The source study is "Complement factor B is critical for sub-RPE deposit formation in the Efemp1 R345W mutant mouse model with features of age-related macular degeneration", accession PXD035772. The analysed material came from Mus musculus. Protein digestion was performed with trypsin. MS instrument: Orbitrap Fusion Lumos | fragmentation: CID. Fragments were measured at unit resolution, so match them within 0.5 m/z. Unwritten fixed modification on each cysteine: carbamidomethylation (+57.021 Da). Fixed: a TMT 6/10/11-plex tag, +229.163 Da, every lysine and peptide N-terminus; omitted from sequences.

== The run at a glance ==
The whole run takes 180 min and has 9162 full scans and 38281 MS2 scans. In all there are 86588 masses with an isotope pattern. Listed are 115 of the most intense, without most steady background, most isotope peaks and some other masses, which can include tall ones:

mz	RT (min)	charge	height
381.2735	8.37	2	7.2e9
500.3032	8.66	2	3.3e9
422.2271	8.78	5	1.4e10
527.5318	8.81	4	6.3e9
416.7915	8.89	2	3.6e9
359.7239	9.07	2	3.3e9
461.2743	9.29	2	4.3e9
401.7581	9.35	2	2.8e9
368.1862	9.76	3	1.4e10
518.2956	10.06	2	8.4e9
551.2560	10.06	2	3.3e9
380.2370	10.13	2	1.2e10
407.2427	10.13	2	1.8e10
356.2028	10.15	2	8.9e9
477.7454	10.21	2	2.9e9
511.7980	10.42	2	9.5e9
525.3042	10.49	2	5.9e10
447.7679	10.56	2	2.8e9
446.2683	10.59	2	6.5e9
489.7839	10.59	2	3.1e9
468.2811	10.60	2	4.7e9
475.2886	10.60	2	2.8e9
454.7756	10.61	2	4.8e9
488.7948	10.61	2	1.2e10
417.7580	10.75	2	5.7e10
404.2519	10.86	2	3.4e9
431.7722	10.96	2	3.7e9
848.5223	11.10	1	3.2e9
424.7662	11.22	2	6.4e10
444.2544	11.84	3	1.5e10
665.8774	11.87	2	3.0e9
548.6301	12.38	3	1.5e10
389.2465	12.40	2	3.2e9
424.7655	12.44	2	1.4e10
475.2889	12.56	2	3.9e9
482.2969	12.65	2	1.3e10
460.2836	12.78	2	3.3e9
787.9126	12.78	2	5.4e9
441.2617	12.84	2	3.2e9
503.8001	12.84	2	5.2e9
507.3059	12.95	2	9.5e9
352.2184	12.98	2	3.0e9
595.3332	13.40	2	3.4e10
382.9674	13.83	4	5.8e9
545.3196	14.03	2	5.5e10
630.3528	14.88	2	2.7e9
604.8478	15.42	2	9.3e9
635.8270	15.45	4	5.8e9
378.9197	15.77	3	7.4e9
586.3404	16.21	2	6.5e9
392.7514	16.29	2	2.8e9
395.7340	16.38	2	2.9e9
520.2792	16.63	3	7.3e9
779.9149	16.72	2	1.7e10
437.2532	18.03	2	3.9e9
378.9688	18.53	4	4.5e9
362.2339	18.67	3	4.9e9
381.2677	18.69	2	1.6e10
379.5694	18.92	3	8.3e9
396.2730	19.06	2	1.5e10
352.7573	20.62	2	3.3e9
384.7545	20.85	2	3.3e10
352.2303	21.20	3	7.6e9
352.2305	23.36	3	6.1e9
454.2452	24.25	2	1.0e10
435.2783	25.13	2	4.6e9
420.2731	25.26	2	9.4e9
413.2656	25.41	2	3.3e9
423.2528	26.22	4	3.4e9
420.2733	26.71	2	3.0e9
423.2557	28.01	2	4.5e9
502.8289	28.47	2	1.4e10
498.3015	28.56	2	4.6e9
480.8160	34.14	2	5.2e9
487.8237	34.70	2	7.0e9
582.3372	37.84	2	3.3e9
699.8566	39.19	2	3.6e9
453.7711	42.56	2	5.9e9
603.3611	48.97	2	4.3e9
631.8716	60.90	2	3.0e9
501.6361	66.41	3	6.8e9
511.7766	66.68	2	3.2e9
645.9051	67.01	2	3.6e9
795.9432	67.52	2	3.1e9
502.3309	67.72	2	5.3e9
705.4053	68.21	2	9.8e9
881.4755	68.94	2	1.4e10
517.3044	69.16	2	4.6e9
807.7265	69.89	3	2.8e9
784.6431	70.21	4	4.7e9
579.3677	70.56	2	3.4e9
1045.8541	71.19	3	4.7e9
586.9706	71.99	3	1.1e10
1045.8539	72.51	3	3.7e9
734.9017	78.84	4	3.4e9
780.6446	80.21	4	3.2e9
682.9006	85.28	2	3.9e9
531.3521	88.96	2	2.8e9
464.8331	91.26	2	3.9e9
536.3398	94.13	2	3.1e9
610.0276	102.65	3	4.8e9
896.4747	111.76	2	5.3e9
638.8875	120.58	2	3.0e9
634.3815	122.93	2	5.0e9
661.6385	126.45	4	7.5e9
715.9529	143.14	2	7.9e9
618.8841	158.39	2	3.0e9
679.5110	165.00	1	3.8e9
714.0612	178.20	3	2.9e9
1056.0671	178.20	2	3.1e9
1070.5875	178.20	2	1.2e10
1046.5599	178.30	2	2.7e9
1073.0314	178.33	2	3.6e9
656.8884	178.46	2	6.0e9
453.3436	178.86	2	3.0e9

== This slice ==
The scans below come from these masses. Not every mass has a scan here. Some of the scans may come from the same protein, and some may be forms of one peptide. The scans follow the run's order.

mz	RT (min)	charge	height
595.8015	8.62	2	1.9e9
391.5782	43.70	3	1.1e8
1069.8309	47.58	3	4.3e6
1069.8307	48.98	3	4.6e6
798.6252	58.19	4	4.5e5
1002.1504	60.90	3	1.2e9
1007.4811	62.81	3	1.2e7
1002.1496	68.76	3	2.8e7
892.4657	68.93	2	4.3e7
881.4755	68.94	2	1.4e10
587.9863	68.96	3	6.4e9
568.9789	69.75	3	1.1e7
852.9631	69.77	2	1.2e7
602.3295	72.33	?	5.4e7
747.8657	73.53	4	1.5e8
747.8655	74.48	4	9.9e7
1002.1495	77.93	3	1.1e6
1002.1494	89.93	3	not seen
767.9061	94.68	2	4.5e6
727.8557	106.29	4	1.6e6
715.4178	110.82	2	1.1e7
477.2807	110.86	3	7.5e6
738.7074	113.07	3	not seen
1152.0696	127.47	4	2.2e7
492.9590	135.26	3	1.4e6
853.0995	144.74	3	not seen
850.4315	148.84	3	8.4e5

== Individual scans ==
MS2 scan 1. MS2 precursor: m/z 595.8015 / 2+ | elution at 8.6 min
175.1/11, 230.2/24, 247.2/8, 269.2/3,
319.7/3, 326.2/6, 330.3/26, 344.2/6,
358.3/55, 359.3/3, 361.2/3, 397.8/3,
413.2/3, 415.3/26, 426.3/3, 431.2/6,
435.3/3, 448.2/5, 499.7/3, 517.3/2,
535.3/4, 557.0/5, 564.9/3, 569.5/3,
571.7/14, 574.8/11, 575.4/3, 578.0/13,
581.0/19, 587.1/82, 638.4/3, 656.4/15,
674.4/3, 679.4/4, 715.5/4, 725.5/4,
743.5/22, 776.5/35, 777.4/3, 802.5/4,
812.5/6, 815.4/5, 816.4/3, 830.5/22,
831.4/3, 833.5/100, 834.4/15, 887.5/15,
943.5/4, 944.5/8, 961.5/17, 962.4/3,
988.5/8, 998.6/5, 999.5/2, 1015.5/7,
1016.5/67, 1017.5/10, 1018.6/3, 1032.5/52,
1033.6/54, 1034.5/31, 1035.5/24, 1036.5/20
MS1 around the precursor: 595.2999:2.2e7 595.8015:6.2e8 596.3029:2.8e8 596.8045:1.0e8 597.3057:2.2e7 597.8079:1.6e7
What it could be:
* QGPSGSSGER (almost certain)
Source protein: Collagen alpha-1(I) chain (Col1a1, P11087)
Peak annotations:
| m/z | ion |
|---|---|
| 175.1 | y1 |
| 361.2 | y3 |
| 448.2 | y4 |
| 535.3 | y5 |
| 679.4 | y7 |
| 776.5 | y8 |
| 833.5 | y9 |
| 358.3 | b1 |
| 415.3 | b2 |
| 656.4 | b5 |
| 743.5 | b6 |
| 830.5 | b7 |
| 887.5 | b8 |
| 1016.5 | b9 |
| 344.2 | y3-NH3 |
| 431.2 | y4-NH3 |
| 517.3 | y5-H2O |
| 815.4 | y9-H2O |
| 638.4 | b5-H2O |
| 725.5 | b6-H2O |
| 812.5 | b7-H2O |
| 998.6 | b9-H2O |
| 330.3 | a1 |
| 715.5 | a6 |
| 802.5 | a7 |
| 988.5 | a9 |
| 587.1 | prec-H2O^2 |
| 359.3 | b1 M+1 |
| 777.4 | y8 M+1 |
| 831.4 | b7 M+1 |
| 834.4 | y9 M+1 |
| 1017.5 | b9 M+1 |

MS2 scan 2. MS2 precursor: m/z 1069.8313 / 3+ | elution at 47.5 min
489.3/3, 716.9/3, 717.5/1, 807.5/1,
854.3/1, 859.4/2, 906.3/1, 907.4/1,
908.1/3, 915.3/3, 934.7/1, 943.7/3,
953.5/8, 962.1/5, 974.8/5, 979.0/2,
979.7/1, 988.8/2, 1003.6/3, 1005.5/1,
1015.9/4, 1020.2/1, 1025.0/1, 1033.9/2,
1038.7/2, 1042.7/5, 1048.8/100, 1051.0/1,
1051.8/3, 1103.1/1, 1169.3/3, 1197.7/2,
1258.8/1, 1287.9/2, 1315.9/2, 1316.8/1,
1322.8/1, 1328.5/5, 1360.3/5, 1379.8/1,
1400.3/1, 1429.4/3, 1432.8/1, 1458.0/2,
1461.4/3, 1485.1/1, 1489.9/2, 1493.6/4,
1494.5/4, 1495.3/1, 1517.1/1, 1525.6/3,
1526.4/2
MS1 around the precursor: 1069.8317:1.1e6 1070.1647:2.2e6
What it could be: not identified

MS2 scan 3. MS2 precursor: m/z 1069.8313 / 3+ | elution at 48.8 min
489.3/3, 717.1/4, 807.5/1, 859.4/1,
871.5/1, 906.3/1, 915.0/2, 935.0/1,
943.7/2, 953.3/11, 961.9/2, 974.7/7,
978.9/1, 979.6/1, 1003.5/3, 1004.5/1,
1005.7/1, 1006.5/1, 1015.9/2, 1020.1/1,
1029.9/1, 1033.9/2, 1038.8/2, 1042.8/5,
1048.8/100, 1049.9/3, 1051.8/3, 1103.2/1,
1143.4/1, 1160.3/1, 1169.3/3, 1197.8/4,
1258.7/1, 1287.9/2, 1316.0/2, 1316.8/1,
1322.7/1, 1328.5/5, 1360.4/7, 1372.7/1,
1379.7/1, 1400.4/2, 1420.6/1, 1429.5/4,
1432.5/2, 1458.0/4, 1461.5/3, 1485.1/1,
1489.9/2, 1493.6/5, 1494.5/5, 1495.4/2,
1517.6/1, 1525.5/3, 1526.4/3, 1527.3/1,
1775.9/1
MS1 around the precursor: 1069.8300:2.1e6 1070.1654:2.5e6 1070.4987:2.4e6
What it could be:
* GP[+15.9949]P[+15.9949]GPM[+15.9949]GPP[+15.9949]GLAGPP[+15.9949]GESGREGSP[+15.9949]GAEGSP[+15.9949]GR (less likely)
* GPP[+15.9949]GP[+15.9949]M[+15.9949]GPP[+15.9949]GLAGPP[+15.9949]GESGREGSP[+15.9949]GAEGSP[+15.9949]GR (less likely)
* GP[+15.9949]P[+15.9949]GP[+15.9949]MGPP[+15.9949]GLAGPP[+15.9949]GESGREGSP[+15.9949]GAEGSP[+15.9949]GR (less likely)
The doubt is over which residue is modified.
Source protein: Collagen alpha-1(I) chain (Col1a1, P11087), if the peptide is right
Peak annotations for the leading candidate:
| m/z | ion |
|---|---|
| 489.3 | y5 |
| 1003.5 | y11 |
| 717.1 | y15^2 |
| 943.7 | y20^2 |
| 1169.3 | y25^2 |
| 1197.8 | y26^2 |
| 1461.5 | y31^2 |
| 974.7 | y31^3 |
| 1038.8 | b20^2 |
| 1360.4 | b27^2 |
| 1004.5 | y11 M+1 |

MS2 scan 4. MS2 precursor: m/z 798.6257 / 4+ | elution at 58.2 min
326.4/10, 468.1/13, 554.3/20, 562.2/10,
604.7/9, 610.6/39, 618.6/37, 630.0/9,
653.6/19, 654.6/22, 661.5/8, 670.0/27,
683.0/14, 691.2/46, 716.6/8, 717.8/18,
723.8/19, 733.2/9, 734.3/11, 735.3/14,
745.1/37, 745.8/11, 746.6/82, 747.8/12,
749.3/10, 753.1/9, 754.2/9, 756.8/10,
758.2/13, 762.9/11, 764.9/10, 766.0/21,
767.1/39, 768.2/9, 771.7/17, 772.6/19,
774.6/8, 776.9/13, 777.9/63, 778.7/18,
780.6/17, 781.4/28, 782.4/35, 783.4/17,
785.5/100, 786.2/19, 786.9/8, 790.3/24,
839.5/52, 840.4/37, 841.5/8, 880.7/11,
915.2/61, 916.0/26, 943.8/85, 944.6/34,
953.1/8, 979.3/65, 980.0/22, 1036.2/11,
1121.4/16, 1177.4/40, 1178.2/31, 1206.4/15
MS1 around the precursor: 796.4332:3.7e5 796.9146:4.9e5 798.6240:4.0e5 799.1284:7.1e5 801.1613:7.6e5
What it could be:
* GPP[+15.9949]GPMGP[+15.9949]P[+15.9949]GLAGPP[+15.9949]GESGREGSP[+15.9949]GAEGSP[+15.9949]GR (less likely)
Source protein: Collagen alpha-1(I) chain (Col1a1, P11087), if the peptide is right
Peak annotations:
| m/z | ion |
|---|---|
| 618.6 | y6 |
| 746.6 | y8 |
| 781.4 | y16^2 |
| 915.2 | y19^2 |
| 610.6 | y19^3 |
| 979.3 | y21^2 |
| 1177.4 | y25^2 |
| 785.5 | y25^3 |
| 554.3 | b4 |
| 782.4 | b6 |
| 839.5 | b7 |
| 880.7 | b17^2 |
| 943.8 | y20^2 or b19-H2O^2 |
| 747.8 | y8 M+1 |
| 783.4 | b6 M+1 |

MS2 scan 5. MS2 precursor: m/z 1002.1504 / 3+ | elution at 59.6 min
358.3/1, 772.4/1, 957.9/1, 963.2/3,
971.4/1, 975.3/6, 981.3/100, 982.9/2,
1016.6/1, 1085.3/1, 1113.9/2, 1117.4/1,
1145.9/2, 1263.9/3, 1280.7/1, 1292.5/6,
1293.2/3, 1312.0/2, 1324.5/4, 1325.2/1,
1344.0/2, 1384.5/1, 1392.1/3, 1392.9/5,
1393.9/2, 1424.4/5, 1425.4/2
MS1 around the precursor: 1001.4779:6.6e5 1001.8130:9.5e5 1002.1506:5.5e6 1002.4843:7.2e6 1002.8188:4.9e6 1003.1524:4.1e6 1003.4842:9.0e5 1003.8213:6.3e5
What it could be: no confident match

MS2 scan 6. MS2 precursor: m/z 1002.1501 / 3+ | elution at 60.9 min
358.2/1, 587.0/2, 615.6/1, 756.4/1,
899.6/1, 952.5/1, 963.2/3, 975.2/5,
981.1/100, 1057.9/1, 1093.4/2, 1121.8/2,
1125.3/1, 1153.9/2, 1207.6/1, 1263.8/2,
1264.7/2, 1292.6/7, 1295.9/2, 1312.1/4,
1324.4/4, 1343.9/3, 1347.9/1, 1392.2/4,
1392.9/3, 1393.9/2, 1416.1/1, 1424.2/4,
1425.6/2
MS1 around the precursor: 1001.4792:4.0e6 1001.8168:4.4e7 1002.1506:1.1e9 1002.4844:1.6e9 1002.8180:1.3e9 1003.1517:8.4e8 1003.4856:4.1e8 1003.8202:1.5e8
What it could be:
* QGPSGSSGERGPP[+15.9949]GPM[+15.9949]GPP[+15.9949]GLAGPPGESGR (less likely)
* QGPSGSSGERGPP[+15.9949]GP[+15.9949]MGPP[+15.9949]GLAGPPGESGR (less likely)
* QGPSGSSGERGP[+15.9949]P[+15.9949]GPMGPP[+15.9949]GLAGPPGESGR (less likely)
The doubt is over which residue is modified.
Source protein: Collagen alpha-1(I) chain (Col1a1, P11087), if the peptide is right
Peak annotations for the leading candidate:
| m/z | ion |
|---|---|
| 756.4 | y8 |
| 1295.9 | y28^2 |
| 1324.4 | y29^2 |
| 358.2 | b1 |
| 587.0 | b10^2 |
| 1343.9 | b27^2 |

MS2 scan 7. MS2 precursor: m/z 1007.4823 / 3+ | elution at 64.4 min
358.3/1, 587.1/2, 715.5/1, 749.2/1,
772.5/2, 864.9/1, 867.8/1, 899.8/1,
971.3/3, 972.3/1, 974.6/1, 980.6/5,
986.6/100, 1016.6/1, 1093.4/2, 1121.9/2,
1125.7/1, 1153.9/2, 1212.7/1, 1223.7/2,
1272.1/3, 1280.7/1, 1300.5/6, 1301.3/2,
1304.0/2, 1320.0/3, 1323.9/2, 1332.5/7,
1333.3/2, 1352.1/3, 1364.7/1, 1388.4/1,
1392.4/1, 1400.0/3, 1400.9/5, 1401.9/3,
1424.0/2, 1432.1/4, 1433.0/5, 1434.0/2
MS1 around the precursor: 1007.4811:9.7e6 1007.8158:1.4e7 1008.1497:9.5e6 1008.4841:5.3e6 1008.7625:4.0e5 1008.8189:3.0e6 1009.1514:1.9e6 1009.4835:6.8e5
What it could be: none found

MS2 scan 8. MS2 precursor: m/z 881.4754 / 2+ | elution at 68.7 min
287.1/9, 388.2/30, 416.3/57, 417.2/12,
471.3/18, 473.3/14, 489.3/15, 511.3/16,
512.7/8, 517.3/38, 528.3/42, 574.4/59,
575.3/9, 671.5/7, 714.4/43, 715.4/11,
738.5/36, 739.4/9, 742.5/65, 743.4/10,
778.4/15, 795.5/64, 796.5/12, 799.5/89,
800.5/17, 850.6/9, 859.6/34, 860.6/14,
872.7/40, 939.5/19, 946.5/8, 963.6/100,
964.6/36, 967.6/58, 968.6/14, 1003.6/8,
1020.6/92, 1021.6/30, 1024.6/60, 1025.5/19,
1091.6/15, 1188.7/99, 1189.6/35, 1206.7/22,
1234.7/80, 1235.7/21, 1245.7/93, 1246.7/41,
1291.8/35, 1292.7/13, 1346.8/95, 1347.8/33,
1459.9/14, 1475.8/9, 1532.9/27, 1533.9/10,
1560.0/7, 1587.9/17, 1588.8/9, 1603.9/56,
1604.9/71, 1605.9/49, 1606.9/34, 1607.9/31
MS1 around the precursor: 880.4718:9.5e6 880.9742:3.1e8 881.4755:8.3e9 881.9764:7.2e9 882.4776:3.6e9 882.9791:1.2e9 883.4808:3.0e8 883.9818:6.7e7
What it could be:
* GETGPAGPAGPIGPAGAR (almost certain)
Source protein: Collagen alpha-1(I) chain (Col1a1, P11087)
Peak annotations:
| m/z | ion |
|---|---|
| 471.3 | y5 |
| 528.3 | y6 |
| 738.5 | y8 |
| 795.5 | y9 |
| 963.6 | y11 |
| 1020.6 | y12 |
| 1091.6 | y13 |
| 1188.7 | y14 |
| 1245.7 | y15 |
| 1346.8 | y16 |
| 1475.8 | y17 |
| 287.1 | b1 |
| 416.3 | b2 |
| 517.3 | b3 |
| 574.4 | b4 |
| 671.5 | b5 |
| 742.5 | b6 |
| 799.5 | b7 |
| 967.6 | b9 |
| 1024.6 | b10 |
| 1234.7 | b12 |
| 1291.8 | b13 |
| 1459.9 | b15 |
| 1587.9 | b17 |
| 778.4 | y9-NH3 |
| 946.5 | y11-NH3 |
| 1003.6 | y12-NH3 |
| 388.2 | a2 |
| 489.3 | a3 |
| 714.4 | a6 |
| 939.5 | a9 |
| 1206.7 | a12 |
| 1560.0 | a17 |
| 511.3 | y6-NH3 or y12^2 |
| 872.7 | prec-H2O^2 |
| 417.2 | b2 M+1 |
| 575.3 | b4 M+1 |
| 739.4 | y8 M+1 |
| 743.4 | b6 M+1 |
| 796.5 | y9 M+1 |
| 800.5 | b7 M+1 |
| 964.6 | y11 M+1 |
| 968.6 | b9 M+1 |
| 1021.6 | y12 M+1 |
| 1025.5 | b10 M+1 |
| 1189.6 | y14 M+1 |
| 1235.7 | b12 M+1 |
| 1246.7 | y15 M+1 |
| 1292.7 | b13 M+1 |
| 1347.8 | y16 M+1 |
| 1588.8 | b17 M+1 |

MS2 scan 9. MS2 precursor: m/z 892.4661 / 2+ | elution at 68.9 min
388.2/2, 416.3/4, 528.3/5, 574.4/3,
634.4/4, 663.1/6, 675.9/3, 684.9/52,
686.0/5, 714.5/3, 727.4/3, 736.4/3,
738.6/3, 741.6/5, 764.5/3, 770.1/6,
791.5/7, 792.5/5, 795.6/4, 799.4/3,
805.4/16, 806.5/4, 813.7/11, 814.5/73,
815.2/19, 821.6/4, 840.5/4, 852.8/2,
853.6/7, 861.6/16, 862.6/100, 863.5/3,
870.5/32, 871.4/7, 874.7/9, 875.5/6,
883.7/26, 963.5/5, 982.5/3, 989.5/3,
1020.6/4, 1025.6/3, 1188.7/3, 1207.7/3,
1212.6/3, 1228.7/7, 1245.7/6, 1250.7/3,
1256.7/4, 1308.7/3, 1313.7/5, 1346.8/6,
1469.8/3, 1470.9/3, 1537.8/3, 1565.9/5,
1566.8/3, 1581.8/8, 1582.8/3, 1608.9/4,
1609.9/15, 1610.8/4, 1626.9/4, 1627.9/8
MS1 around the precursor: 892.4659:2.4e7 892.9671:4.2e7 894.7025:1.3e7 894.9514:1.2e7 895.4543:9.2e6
What it could be:
* GETGPAGPAGPIGPAGAR + a sodium ion in place of a proton (+21.982 Da) (site open) (about even)
Source protein: Collagen alpha-1(I) chain (Col1a1, P11087), if the peptide is right
Peak annotations:
| m/z | ion |
|---|---|
| 528.3 | y6 |
| 738.6 | y8 |
| 795.6 | y9 |
| 963.5 | y11 |
| 1020.6 | y12 |
| 1188.7 | y14 |
| 1245.7 | y15 |
| 1346.8 | y16 |
| 764.5 | b6 |
| 821.6 | b7 |
| 989.5 | b9 |
| 1256.7 | b12 |
| 1313.7 | b13 |
| 1609.9 | b17 |
| 736.4 | a6 |
| 1581.8 | a17 |
| 883.7 | prec-H2O^2 |
| 1610.8 | b17 M+1 |

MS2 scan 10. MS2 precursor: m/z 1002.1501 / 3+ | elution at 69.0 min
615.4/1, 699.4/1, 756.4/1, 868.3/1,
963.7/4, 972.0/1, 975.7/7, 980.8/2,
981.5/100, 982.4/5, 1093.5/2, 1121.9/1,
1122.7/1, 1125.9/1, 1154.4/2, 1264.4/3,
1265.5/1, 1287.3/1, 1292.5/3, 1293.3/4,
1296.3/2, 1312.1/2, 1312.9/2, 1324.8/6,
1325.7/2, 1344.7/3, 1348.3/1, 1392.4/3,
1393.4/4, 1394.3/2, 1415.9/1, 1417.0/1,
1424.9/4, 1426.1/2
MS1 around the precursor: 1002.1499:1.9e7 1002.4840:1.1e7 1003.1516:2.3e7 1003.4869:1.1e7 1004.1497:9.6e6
What it could be: no confident match

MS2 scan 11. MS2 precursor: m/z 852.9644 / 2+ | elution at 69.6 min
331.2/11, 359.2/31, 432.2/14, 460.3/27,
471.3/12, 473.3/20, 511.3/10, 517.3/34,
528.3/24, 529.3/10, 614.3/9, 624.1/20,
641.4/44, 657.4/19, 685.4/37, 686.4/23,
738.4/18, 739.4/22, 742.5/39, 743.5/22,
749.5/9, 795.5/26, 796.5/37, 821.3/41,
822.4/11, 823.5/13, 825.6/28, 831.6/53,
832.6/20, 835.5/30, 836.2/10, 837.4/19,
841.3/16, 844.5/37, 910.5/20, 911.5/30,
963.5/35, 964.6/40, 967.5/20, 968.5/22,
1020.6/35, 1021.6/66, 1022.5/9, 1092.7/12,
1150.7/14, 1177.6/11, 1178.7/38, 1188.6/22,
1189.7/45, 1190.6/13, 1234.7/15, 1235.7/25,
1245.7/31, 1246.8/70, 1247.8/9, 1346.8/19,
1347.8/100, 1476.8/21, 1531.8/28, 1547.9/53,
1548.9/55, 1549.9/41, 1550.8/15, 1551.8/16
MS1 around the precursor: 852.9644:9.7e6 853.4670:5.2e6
Compared with scan 8, the neutral mass is about 57.02 Da lighter. The peaks in common include that scan's y6, y8, y9, y11, y12, y14, y15 and y16. Shifted by that mass: that scan's b2 to 359.2 (b1 here), b3 to 460.3 (b2 here), b4 to 517.3 (b3 here), b5 to 614.3 (b4 here), b6 to 685.4 (b5 here).
What it could be:
* ETGPAGPAGPIGPAGAR (almost certain)
Source protein: Collagen alpha-1(I) chain (Col1a1, P11087)
Peak annotations:
| m/z | ion |
|---|---|
| 471.3 | y5 |
| 528.3 | y6 |
| 641.4 | y7 |
| 738.4 | y8 |
| 795.5 | y9 |
| 963.5 | y11 |
| 1020.6 | y12 |
| 1188.6 | y14 |
| 1245.7 | y15 |
| 1346.8 | y16 |
| 359.2 | b1 |
| 460.3 | b2 |
| 517.3 | b3 |
| 614.3 | b4 |
| 685.4 | b5 |
| 742.5 | b6 |
| 910.5 | b8 |
| 967.5 | b9 |
| 1177.6 | b11 |
| 1234.7 | b12 |
| 331.2 | a1 |
| 432.2 | a2 |
| 657.4 | a5 |
| 511.3 | y6-NH3 or y12^2 |
| 529.3 | y6 M+1 |
| 743.5 | b6 M+1 |

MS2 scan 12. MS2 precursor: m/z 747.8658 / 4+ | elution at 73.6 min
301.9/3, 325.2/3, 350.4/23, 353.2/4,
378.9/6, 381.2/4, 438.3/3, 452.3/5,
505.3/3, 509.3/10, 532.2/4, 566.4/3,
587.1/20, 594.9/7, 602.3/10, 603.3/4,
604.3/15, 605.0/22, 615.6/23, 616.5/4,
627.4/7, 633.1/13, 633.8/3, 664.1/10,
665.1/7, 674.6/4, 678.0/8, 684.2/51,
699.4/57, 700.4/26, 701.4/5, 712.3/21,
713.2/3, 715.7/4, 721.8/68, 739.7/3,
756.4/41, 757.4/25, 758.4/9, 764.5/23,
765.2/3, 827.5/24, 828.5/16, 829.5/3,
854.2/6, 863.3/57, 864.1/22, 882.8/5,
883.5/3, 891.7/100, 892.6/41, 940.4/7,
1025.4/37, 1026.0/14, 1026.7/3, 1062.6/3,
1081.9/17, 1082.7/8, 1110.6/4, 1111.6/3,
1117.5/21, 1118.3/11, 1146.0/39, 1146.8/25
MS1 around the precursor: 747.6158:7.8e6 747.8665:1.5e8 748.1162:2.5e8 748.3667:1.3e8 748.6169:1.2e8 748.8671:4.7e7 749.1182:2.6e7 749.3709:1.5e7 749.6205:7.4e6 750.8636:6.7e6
What it could be:
* QGPSGSSGERGPP[+15.9949]GPMGPP[+15.9949]GLAGPPGESGR (less likely)
* QGPSGSSGERGPPGPM[+15.9949]GPP[+15.9949]GLAGPPGESGR (less likely)
* QGP[+15.9949]SGSSGERGPPGPMGPP[+15.9949]GLAGPPGESGR (less likely)
The doubt is over which residue is modified.
Source protein: Collagen alpha-1(I) chain (Col1a1, P11087), if the peptide is right
Peak annotations for the leading candidate:
| m/z | ion |
|---|---|
| 505.3 | y5 |
| 602.3 | y6 |
| 699.4 | y7 |
| 350.4 | y7^2 |
| 756.4 | y8 |
| 378.9 | y8^2 |
| 827.5 | y9 |
| 1110.6 | y12 |
| 604.3 | y13^2 |
| 633.1 | y14^2 |
| 587.1 | b10^2 |
| 615.6 | b11^2 |
| 664.1 | b12^2 |
| 863.3 | b16^2 |
| 891.7 | b17^2 |
| 1025.4 | b20^2 |
| 1081.9 | b21^2 |
| 1117.5 | b22^2 |
| 1146.0 | b23^2 |
| 603.3 | y6 M+1 |
| 700.4 | y7 M+1 |
| 757.4 | y8 M+1 |
| 828.5 | y9 M+1 |
| 1111.6 | y12 M+1 |

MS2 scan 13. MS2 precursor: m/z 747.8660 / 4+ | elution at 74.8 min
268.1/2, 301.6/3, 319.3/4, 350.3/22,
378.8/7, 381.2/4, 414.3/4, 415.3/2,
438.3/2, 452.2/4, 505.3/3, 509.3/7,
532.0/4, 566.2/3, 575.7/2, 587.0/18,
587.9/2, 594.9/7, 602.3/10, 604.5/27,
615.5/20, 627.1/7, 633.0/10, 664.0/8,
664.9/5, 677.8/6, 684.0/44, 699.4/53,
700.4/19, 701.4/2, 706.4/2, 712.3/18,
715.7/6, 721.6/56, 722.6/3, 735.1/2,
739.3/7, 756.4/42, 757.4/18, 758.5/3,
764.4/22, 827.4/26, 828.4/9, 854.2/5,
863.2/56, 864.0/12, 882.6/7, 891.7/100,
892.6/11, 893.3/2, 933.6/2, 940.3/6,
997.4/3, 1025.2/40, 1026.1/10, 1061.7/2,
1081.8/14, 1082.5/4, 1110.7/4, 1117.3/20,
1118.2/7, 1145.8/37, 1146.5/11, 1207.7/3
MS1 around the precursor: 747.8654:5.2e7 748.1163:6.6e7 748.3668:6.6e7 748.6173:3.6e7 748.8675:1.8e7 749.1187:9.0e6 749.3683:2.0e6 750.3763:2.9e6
What it could be:
* QGPSGSSGERGPPGPM[+15.9949]GPP[+15.9949]GLAGPPGESGR (about even)
* QGPSGSSGERGPP[+15.9949]GPMGPP[+15.9949]GLAGPPGESGR (less likely)
* QGPSGSSGERGPPGP[+15.9949]MGPP[+15.9949]GLAGPPGESGR (less likely)
The doubt is over which residue is modified.
Source protein: Collagen alpha-1(I) chain (Col1a1, P11087), if the peptide is right
Peak annotations for the leading candidate:
| m/z | ion |
|---|---|
| 319.3 | y3 |
| 505.3 | y5 |
| 602.3 | y6 |
| 699.4 | y7 |
| 350.3 | y7^2 |
| 756.4 | y8 |
| 378.8 | y8^2 |
| 827.4 | y9 |
| 414.3 | y9^2 |
| 1110.7 | y12 |
| 1207.7 | y13 |
| 604.5 | y13^2 |
| 633.0 | y14^2 |
| 706.4 | y15^2 |
| 587.0 | b10^2 |
| 615.5 | b11^2 |
| 664.0 | b12^2 |
| 712.3 | b13^2 |
| 863.2 | b16^2 |
| 891.7 | b17^2 |
| 1025.2 | b20^2 |
| 1081.8 | b21^2 |
| 1117.3 | b22^2 |
| 1145.8 | b23^2 |
| 700.4 | y7 M+1 |
| 757.4 | y8 M+1 |
| 828.4 | y9 M+1 |

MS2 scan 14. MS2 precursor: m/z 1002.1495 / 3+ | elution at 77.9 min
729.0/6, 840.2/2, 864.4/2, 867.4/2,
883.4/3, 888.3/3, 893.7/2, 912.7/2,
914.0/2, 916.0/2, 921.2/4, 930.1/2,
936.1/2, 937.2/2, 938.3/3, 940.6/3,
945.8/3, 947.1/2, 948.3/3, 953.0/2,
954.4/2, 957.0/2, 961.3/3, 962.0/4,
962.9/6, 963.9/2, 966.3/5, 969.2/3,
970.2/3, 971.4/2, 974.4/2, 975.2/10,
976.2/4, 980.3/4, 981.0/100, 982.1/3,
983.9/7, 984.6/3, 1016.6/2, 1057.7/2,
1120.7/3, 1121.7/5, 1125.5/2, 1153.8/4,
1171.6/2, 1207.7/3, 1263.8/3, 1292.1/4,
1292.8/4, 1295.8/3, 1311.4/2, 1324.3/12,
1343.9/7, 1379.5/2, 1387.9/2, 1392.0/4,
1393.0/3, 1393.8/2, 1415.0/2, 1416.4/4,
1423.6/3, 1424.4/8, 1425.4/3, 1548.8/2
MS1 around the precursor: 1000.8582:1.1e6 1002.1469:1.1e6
What it could be: no reliable match

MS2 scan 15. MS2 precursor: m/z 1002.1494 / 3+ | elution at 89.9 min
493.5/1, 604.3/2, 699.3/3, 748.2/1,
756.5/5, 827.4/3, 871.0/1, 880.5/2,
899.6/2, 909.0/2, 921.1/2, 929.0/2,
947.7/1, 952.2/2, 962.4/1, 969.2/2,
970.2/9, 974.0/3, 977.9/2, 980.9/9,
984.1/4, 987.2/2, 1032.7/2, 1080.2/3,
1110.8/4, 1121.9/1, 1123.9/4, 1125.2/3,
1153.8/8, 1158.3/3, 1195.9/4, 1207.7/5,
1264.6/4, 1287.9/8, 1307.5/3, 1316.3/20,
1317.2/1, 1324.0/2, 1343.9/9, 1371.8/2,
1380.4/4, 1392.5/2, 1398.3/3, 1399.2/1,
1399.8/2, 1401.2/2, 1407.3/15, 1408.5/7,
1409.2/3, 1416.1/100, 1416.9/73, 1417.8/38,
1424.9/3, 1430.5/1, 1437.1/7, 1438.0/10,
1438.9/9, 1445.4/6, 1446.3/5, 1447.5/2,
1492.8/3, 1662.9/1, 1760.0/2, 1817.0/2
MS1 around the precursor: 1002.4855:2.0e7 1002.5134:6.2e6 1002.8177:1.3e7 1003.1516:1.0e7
What it could be:
* QGP[+15.9949]SGSSGERGPP[+15.9949]GPMGPP[+15.9949]GLAGPPGESGR (about even)
Source protein: Collagen alpha-1(I) chain (Col1a1, P11087), if the peptide is right
Peak annotations:
| m/z | ion |
|---|---|
| 699.3 | y7 |
| 756.5 | y8 |
| 827.4 | y9 |
| 1110.8 | y12 |
| 1207.7 | y13 |
| 1264.6 | y14 |
| 1492.8 | y16 |
| 1662.9 | y18 |
| 880.5 | y19^2 |
| 1817.0 | y20 |
| 909.0 | y20^2 |
| 987.2 | y21^2 |
| 1080.2 | y23^2 |
| 1123.9 | y24^2 |
| 1195.9 | y26^2 |
| 899.6 | b17^2 |
| 1125.2 | b22^2 |
| 1153.8 | b23^2 |
| 1343.9 | b27^2 |
| 1416.1 | b29^2 |
| 1438.0 | b13-H2O |
| 1438.9 | b13-H2O M+1 |

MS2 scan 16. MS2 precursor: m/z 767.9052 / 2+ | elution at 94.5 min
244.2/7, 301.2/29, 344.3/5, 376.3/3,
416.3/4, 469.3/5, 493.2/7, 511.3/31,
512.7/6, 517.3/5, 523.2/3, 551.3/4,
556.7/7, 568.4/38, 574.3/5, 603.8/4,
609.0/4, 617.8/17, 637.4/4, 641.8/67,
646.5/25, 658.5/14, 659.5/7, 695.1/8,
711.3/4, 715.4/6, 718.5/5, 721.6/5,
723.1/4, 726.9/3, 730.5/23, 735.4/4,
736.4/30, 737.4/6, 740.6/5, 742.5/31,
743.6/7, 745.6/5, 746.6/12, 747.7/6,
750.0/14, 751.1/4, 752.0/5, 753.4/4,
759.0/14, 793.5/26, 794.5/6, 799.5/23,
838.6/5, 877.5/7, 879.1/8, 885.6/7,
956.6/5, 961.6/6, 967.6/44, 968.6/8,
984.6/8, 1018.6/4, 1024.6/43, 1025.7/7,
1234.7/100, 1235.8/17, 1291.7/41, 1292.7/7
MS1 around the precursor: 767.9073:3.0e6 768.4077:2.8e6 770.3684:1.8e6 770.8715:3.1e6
Compared with scan 8, this peptide measures about 227.14 Da lighter. Recurring here: scan 8's b3, b4, b6, b7, b9, b10, b12 and b13. Moved by the same mass: that scan's y5 to 244.2 (y3 here), y6 to 301.2 (y4 here), y8 to 511.3 (y6 here), y9 to 568.4 (y7 here), y11 to 736.4 (y9 here).
What it could be:
* GETGPAGPAGPIGPAG (almost certain)
Source protein: Collagen alpha-1(I) chain (Col1a1, P11087)
Peak annotations:
| m/z | ion |
|---|---|
| 244.2 | y3 |
| 301.2 | y4 |
| 511.3 | y6 |
| 568.4 | y7 |
| 736.4 | y9 |
| 793.5 | y10 |
| 961.6 | y12 |
| 1018.6 | y13 |
| 416.3 | b2 |
| 517.3 | b3 |
| 574.3 | b4 |
| 742.5 | b6 |
| 799.5 | b7 |
| 967.6 | b9 |
| 1024.6 | b10 |
| 1234.7 | b12 |
| 1291.7 | b13 |
| 493.2 | y6-H2O |
| 759.0 | prec-H2O^2 |
| 737.4 | y9 M+1 |
| 743.6 | b6 M+1 |
| 794.5 | y10 M+1 |
| 968.6 | b9 M+1 |
| 1025.7 | b10 M+1 |
| 1235.8 | b12 M+1 |
| 1292.7 | b13 M+1 |

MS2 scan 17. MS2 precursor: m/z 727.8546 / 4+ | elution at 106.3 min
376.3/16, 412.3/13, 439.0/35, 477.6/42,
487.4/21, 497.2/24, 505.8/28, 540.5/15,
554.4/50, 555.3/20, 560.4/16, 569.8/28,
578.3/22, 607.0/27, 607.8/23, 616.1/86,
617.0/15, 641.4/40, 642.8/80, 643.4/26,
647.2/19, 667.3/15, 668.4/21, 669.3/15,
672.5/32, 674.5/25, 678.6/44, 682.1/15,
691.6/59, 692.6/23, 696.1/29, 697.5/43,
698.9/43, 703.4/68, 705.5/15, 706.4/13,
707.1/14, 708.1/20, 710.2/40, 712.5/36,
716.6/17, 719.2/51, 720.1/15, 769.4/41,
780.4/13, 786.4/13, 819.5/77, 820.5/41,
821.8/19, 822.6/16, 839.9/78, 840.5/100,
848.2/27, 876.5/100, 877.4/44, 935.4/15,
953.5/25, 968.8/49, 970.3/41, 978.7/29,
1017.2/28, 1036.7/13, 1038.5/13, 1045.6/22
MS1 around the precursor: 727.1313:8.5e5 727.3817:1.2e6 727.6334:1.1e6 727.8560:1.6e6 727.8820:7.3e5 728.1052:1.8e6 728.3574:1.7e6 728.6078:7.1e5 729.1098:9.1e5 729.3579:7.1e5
What it could be:
* GFSGLQGPP[+15.9949]GSPGSP[+15.9949]GEQGPSGASGPAGPR (less likely)
* GFSGLQGPPGSP[+15.9949]GSP[+15.9949]GEQGPSGASGPAGPR (less likely)
* GFSGLQGPP[+15.9949]GSP[+15.9949]GSPGEQGPSGASGPAGPR (less likely)
The doubt is over which residue is modified.
Source protein: Collagen alpha-1(I) chain (Col1a1, P11087), if the peptide is right
Peak annotations for the leading candidate:
| m/z | ion |
|---|---|
| 554.4 | y6 |
| 641.4 | y7 |
| 712.5 | y8 |
| 769.4 | y9 |
| 953.5 | y11 |
| 505.8 | y12^2 |
| 569.8 | y13^2 |
| 839.9 | y19^2 |
| 968.8 | y22^2 |
| 1017.2 | y23^2 |
| 1045.6 | y24^2 |
| 578.3 | b4 |
| 691.6 | b5 |
| 819.5 | b6 |
| 876.5 | b7 |
| 978.7 | b19^2 |
| 555.3 | y6 M+1 |
| 692.6 | b5 M+1 |
| 820.5 | b6 M+1 |
| 877.4 | b7 M+1 |

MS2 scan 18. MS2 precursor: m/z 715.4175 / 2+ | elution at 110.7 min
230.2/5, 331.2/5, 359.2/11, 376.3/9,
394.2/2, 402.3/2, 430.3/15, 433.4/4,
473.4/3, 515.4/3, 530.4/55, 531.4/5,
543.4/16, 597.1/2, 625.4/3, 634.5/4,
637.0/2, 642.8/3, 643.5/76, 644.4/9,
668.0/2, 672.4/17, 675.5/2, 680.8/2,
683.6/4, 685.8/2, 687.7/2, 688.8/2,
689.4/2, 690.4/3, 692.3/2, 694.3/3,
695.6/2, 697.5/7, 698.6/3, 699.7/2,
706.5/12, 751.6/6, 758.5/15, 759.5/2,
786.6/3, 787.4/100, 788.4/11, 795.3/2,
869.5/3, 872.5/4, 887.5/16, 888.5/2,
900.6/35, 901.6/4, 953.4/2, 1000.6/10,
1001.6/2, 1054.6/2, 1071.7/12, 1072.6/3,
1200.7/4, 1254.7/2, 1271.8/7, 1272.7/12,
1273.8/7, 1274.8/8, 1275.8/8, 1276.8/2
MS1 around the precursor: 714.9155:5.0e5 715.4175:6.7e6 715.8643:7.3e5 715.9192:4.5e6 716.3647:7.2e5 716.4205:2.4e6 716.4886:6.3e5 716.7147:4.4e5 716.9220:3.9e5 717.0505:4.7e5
What it could be:
* EAIEDLPGK (almost certain)
Source protein: ATP-binding cassette sub-family C member 4 (Abcc4, E9Q236)
Peak annotations:
| m/z | ion |
|---|---|
| 376.3 | y1 |
| 433.4 | y2 |
| 530.4 | y3 |
| 643.5 | y4 |
| 758.5 | y5 |
| 887.5 | y6 |
| 1000.6 | y7 |
| 1071.7 | y8 |
| 359.2 | b1 |
| 430.3 | b2 |
| 543.4 | b3 |
| 672.4 | b4 |
| 787.4 | b5 |
| 900.6 | b6 |
| 1054.6 | b8 |
| 625.4 | y4-H2O |
| 869.5 | y6-H2O |
| 331.2 | a1 |
| 402.3 | a2 |
| 515.4 | a3 |
| 872.5 | a6 |
| 706.5 | prec-H2O^2 |
| 531.4 | y3 M+1 |
| 644.4 | y4 M+1 |
| 788.4 | b5 M+1 |
| 888.5 | y6 M+1 |
| 901.6 | b6 M+1 |
| 1001.6 | y7 M+1 |
| 1072.6 | y8 M+1 |

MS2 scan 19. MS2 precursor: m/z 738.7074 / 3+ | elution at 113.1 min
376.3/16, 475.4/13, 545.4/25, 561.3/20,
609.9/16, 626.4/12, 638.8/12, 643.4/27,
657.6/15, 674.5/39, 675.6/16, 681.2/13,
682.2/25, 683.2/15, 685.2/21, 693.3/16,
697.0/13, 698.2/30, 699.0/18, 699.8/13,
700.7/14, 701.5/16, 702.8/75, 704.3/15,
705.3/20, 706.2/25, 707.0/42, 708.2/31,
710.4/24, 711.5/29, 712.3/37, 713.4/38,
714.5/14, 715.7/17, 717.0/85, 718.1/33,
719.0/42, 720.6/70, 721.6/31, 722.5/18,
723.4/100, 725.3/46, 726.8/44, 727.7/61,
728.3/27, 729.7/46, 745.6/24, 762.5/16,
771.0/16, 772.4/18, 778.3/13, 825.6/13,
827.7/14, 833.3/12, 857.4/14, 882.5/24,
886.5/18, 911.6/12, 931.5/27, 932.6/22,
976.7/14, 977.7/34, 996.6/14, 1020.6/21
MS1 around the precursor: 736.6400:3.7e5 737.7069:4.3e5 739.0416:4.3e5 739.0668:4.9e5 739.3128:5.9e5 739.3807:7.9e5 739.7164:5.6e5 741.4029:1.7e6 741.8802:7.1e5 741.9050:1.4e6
What it could be:
* AVQDENFNANHALSGLER (almost certain)
Source protein: Laminin subunit beta-2 (Lamb2, Q61292)
Peak annotations:
| m/z | ion |
|---|---|
| 561.3 | y5 |
| 674.5 | y6 |
| 745.6 | y7 |
| 882.5 | y8 |
| 996.6 | y9 |
| 643.4 | b4 |
| 772.4 | b5 |
| 886.5 | b6 |
| 609.9 | b9^2 |
| 771.0 | b12^2 |
| 827.7 | b13^2 |
| 1020.6 | b17^2 |
| 675.6 | y6 M+1 |

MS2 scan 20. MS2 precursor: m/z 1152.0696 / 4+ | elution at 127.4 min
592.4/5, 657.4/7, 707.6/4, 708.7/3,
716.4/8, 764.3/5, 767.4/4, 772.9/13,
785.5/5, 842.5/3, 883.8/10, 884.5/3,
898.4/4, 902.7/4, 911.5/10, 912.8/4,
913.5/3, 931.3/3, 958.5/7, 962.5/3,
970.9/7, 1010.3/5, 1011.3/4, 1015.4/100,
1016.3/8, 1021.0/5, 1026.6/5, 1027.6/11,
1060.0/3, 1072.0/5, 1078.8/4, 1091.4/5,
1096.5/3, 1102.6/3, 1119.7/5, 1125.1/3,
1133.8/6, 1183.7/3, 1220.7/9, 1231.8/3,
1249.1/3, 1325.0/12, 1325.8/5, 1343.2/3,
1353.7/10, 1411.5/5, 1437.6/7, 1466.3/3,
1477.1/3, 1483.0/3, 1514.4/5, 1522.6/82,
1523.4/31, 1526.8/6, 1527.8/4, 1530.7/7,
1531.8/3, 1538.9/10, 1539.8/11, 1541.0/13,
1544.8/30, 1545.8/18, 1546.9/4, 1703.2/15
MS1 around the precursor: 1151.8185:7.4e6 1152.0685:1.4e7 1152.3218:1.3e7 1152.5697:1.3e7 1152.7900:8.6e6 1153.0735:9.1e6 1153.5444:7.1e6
What it could be: not identified

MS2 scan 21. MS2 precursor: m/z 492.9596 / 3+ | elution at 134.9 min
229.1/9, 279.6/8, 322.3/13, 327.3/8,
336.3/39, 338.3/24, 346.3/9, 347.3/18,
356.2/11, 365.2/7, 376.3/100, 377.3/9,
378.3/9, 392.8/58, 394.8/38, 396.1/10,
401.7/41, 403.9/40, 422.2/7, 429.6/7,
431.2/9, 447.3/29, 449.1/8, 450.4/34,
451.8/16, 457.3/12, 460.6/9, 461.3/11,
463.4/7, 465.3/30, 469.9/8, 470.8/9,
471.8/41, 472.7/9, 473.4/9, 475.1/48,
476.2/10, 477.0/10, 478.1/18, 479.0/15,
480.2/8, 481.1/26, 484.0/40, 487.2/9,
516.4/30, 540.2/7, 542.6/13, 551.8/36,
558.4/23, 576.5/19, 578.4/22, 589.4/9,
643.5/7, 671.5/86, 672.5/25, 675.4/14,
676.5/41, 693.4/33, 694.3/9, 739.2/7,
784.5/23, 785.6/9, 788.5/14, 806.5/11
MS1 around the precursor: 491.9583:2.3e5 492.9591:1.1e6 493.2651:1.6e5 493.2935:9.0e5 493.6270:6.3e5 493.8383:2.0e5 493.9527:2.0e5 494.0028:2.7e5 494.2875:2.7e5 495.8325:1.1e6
What it could be:
* LNTIIDSDK (almost certain)
Source protein: ATP-binding cassette sub-family C member 4 (Abcc4, E9Q236)
Peak annotations:
| m/z | ion |
|---|---|
| 376.3 | y1 |
| 578.4 | y3 |
| 693.4 | y4 |
| 347.3 | y4^2 |
| 806.5 | y5 |
| 403.9 | y5^2 |
| 460.6 | y6^2 |
| 457.3 | b2 |
| 558.4 | b3 |
| 671.5 | b4 |
| 336.3 | b4^2 |
| 784.5 | b5 |
| 392.8 | b5^2 |
| 450.4 | b6^2 |
| 551.8 | b8^2 |
| 473.4 | y2-H2O |
| 327.3 | b4-H2O^2 |
| 487.2 | prec-H2O^3 |
| 377.3 | y1 M+1 |
| 672.5 | b4 M+1 |
| 694.3 | y4 M+1 |
| 785.6 | b5 M+1 |

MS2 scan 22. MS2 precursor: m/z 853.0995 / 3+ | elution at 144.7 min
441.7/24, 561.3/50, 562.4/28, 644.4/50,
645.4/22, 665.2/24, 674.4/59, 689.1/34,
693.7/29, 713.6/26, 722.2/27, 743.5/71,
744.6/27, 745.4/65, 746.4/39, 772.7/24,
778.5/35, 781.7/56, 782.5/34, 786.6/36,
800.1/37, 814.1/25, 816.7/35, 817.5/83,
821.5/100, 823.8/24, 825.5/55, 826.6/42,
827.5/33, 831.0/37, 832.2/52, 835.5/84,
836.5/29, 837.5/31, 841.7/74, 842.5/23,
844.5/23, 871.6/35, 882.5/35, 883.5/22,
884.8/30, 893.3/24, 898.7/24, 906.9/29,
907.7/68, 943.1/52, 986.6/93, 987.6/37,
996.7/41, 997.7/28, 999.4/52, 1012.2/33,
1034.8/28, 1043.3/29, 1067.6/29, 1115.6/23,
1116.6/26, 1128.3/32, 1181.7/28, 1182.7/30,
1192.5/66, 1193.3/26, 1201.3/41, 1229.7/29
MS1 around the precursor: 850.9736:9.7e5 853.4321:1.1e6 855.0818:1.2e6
Compared with scan 19, this peptide measures about 343.18 Da heavier. Recurring here: scan 19's y5, y6, y7, y8 and y9. Moved by the same mass, divided by the ion's charge: that scan's b4 to 986.6 (b7 here), b5 to 1115.6 (b8 here), b6 to 1229.7 (b9 here), b9^2 to 781.7 (b12^2 here).
What it could be:
* ELTAVQDENFNANHALSGLER (almost certain)
Source protein: Laminin subunit beta-2 (Lamb2, Q61292)
Peak annotations:
| m/z | ion |
|---|---|
| 561.3 | y5 |
| 674.4 | y6 |
| 745.4 | y7 |
| 882.5 | y8 |
| 441.7 | y8^2 |
| 996.7 | y9 |
| 1067.6 | y10 |
| 1181.7 | y11 |
| 665.2 | y12^2 |
| 722.2 | y13^2 |
| 786.6 | y14^2 |
| 644.4 | b4 |
| 743.5 | b5 |
| 871.6 | b6 |
| 986.6 | b7 |
| 1115.6 | b8 |
| 1229.7 | b9 |
| 689.1 | b10^2 |
| 781.7 | b12^2 |
| 906.9 | b14^2 |
| 645.4 | b4 M+1 |
| 744.6 | b5 M+1 |
| 746.4 | y7 M+1 |
| 883.5 | y8 M+1 |
| 987.6 | b7 M+1 |
| 997.7 | y9 M+1 |

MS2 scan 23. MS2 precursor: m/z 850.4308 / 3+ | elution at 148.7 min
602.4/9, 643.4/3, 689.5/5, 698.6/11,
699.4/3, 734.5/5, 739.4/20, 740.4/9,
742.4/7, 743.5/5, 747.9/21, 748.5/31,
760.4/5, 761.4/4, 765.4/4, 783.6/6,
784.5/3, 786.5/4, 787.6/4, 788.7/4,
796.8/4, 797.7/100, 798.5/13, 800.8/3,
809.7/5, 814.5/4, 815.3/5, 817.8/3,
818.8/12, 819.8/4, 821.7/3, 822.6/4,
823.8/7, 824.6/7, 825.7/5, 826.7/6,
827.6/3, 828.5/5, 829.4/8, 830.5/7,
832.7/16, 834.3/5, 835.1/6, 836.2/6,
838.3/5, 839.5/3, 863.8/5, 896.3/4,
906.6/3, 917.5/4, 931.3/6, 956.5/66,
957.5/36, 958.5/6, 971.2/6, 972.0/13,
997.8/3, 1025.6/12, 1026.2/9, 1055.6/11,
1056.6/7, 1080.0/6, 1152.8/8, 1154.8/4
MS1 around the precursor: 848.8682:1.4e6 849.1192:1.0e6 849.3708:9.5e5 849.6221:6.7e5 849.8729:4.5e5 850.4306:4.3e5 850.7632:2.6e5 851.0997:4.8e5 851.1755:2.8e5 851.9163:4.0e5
What it could be:
* NEEHIPDSPFVVPVASPSGDAR (almost certain)
Source protein: Filamin-A (Flna, Q8BTM8)
Peak annotations:
| m/z | ion |
|---|---|
| 689.5 | y7 |
| 760.4 | y8 |
| 956.5 | y10 |
| 1055.6 | y11 |
| 739.4 | b4 |
| 698.6 | b10^2 |
| 747.9 | b11^2 |
| 797.7 | b12^2 |
| 602.4 | y6 or b3 |
| 740.4 | b4 M+1 |
| 957.5 | y10 M+1 |
| 1056.6 | y11 M+1 |

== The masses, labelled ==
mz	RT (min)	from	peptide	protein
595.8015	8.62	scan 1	QGPSGSSGER	Col1a1
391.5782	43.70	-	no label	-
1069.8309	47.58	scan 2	no label	-
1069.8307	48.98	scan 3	GP[+15.9949]P[+15.9949]GPM[+15.9949]GPP[+15.9949]GLAGPP[+15.9949]GESGREGSP[+15.9949]GAEGSP[+15.9949]GR (only a guess)	Col1a1, if the peptide is right
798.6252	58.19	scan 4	GPP[+15.9949]GPMGP[+15.9949]P[+15.9949]GLAGPP[+15.9949]GESGREGSP[+15.9949]GAEGSP[+15.9949]GR (only a guess)	Col1a1, if the peptide is right
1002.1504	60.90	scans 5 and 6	QGPSGSSGERGPP[+15.9949]GPM[+15.9949]GPP[+15.9949]GLAGPPGESGR (only a guess)	Col1a1, if the peptide is right
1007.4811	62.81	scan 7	no label	-
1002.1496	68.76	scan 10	no label	-
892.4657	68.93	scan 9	GETGPAGPAGPIGPAGAR with a sodium ion in place of a proton (+21.982 Da) (unlocalised) (only a guess)	Col1a1, if the peptide is right
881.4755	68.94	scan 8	GETGPAGPAGPIGPAGAR	Col1a1
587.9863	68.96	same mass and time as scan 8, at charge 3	GETGPAGPAGPIGPAGAR	Col1a1
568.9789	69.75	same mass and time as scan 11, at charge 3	ETGPAGPAGPIGPAGAR	Col1a1
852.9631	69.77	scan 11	ETGPAGPAGPIGPAGAR	Col1a1
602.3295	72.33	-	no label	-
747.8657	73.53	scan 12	QGPSGSSGERGPP[+15.9949]GPMGPP[+15.9949]GLAGPPGESGR (only a guess)	Col1a1, if the peptide is right
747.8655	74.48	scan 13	QGPSGSSGERGPPGPM[+15.9949]GPP[+15.9949]GLAGPPGESGR (only a guess)	Col1a1, if the peptide is right
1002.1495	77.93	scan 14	no label	-
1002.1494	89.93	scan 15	QGP[+15.9949]SGSSGERGPP[+15.9949]GPMGPP[+15.9949]GLAGPPGESGR (uncertain)	Col1a1, if the peptide is right
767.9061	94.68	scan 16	GETGPAGPAGPIGPAG	Col1a1
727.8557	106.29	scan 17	GFSGLQGPP[+15.9949]GSPGSP[+15.9949]GEQGPSGASGPAGPR (only a guess)	Col1a1, if the peptide is right
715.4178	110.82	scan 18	EAIEDLPGK	Abcc4
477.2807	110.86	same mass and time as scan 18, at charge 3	EAIEDLPGK	Abcc4
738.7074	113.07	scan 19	AVQDENFNANHALSGLER	Lamb2
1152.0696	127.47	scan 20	no label	-
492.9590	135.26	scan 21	LNTIIDSDK	Abcc4
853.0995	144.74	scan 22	ELTAVQDENFNANHALSGLER	Lamb2
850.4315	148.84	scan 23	NEEHIPDSPFVVPVASPSGDAR	Flna

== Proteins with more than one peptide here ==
- Scans 1, 8, 11 and 16: 4 peptides of Collagen alpha-1(I) chain (Col1a1, P11087). These scans cover residues 974-983 and 1056-1073 of its 1453 residues. Scans 3, 4, 6, 9, 12, 13, 15 and 17 may belong here too.
- Scans 18 and 21: 2 peptides of ATP-binding cassette sub-family C member 4 (Abcc4, E9Q236). These scans cover residues 1157-1165 and 1235-1243 of its 1325 residues.
- Scans 19 and 22: 2 peptides of Laminin subunit beta-2 (Lamb2, Q61292). These scans cover residues 1283-1303 of its 1799 residues.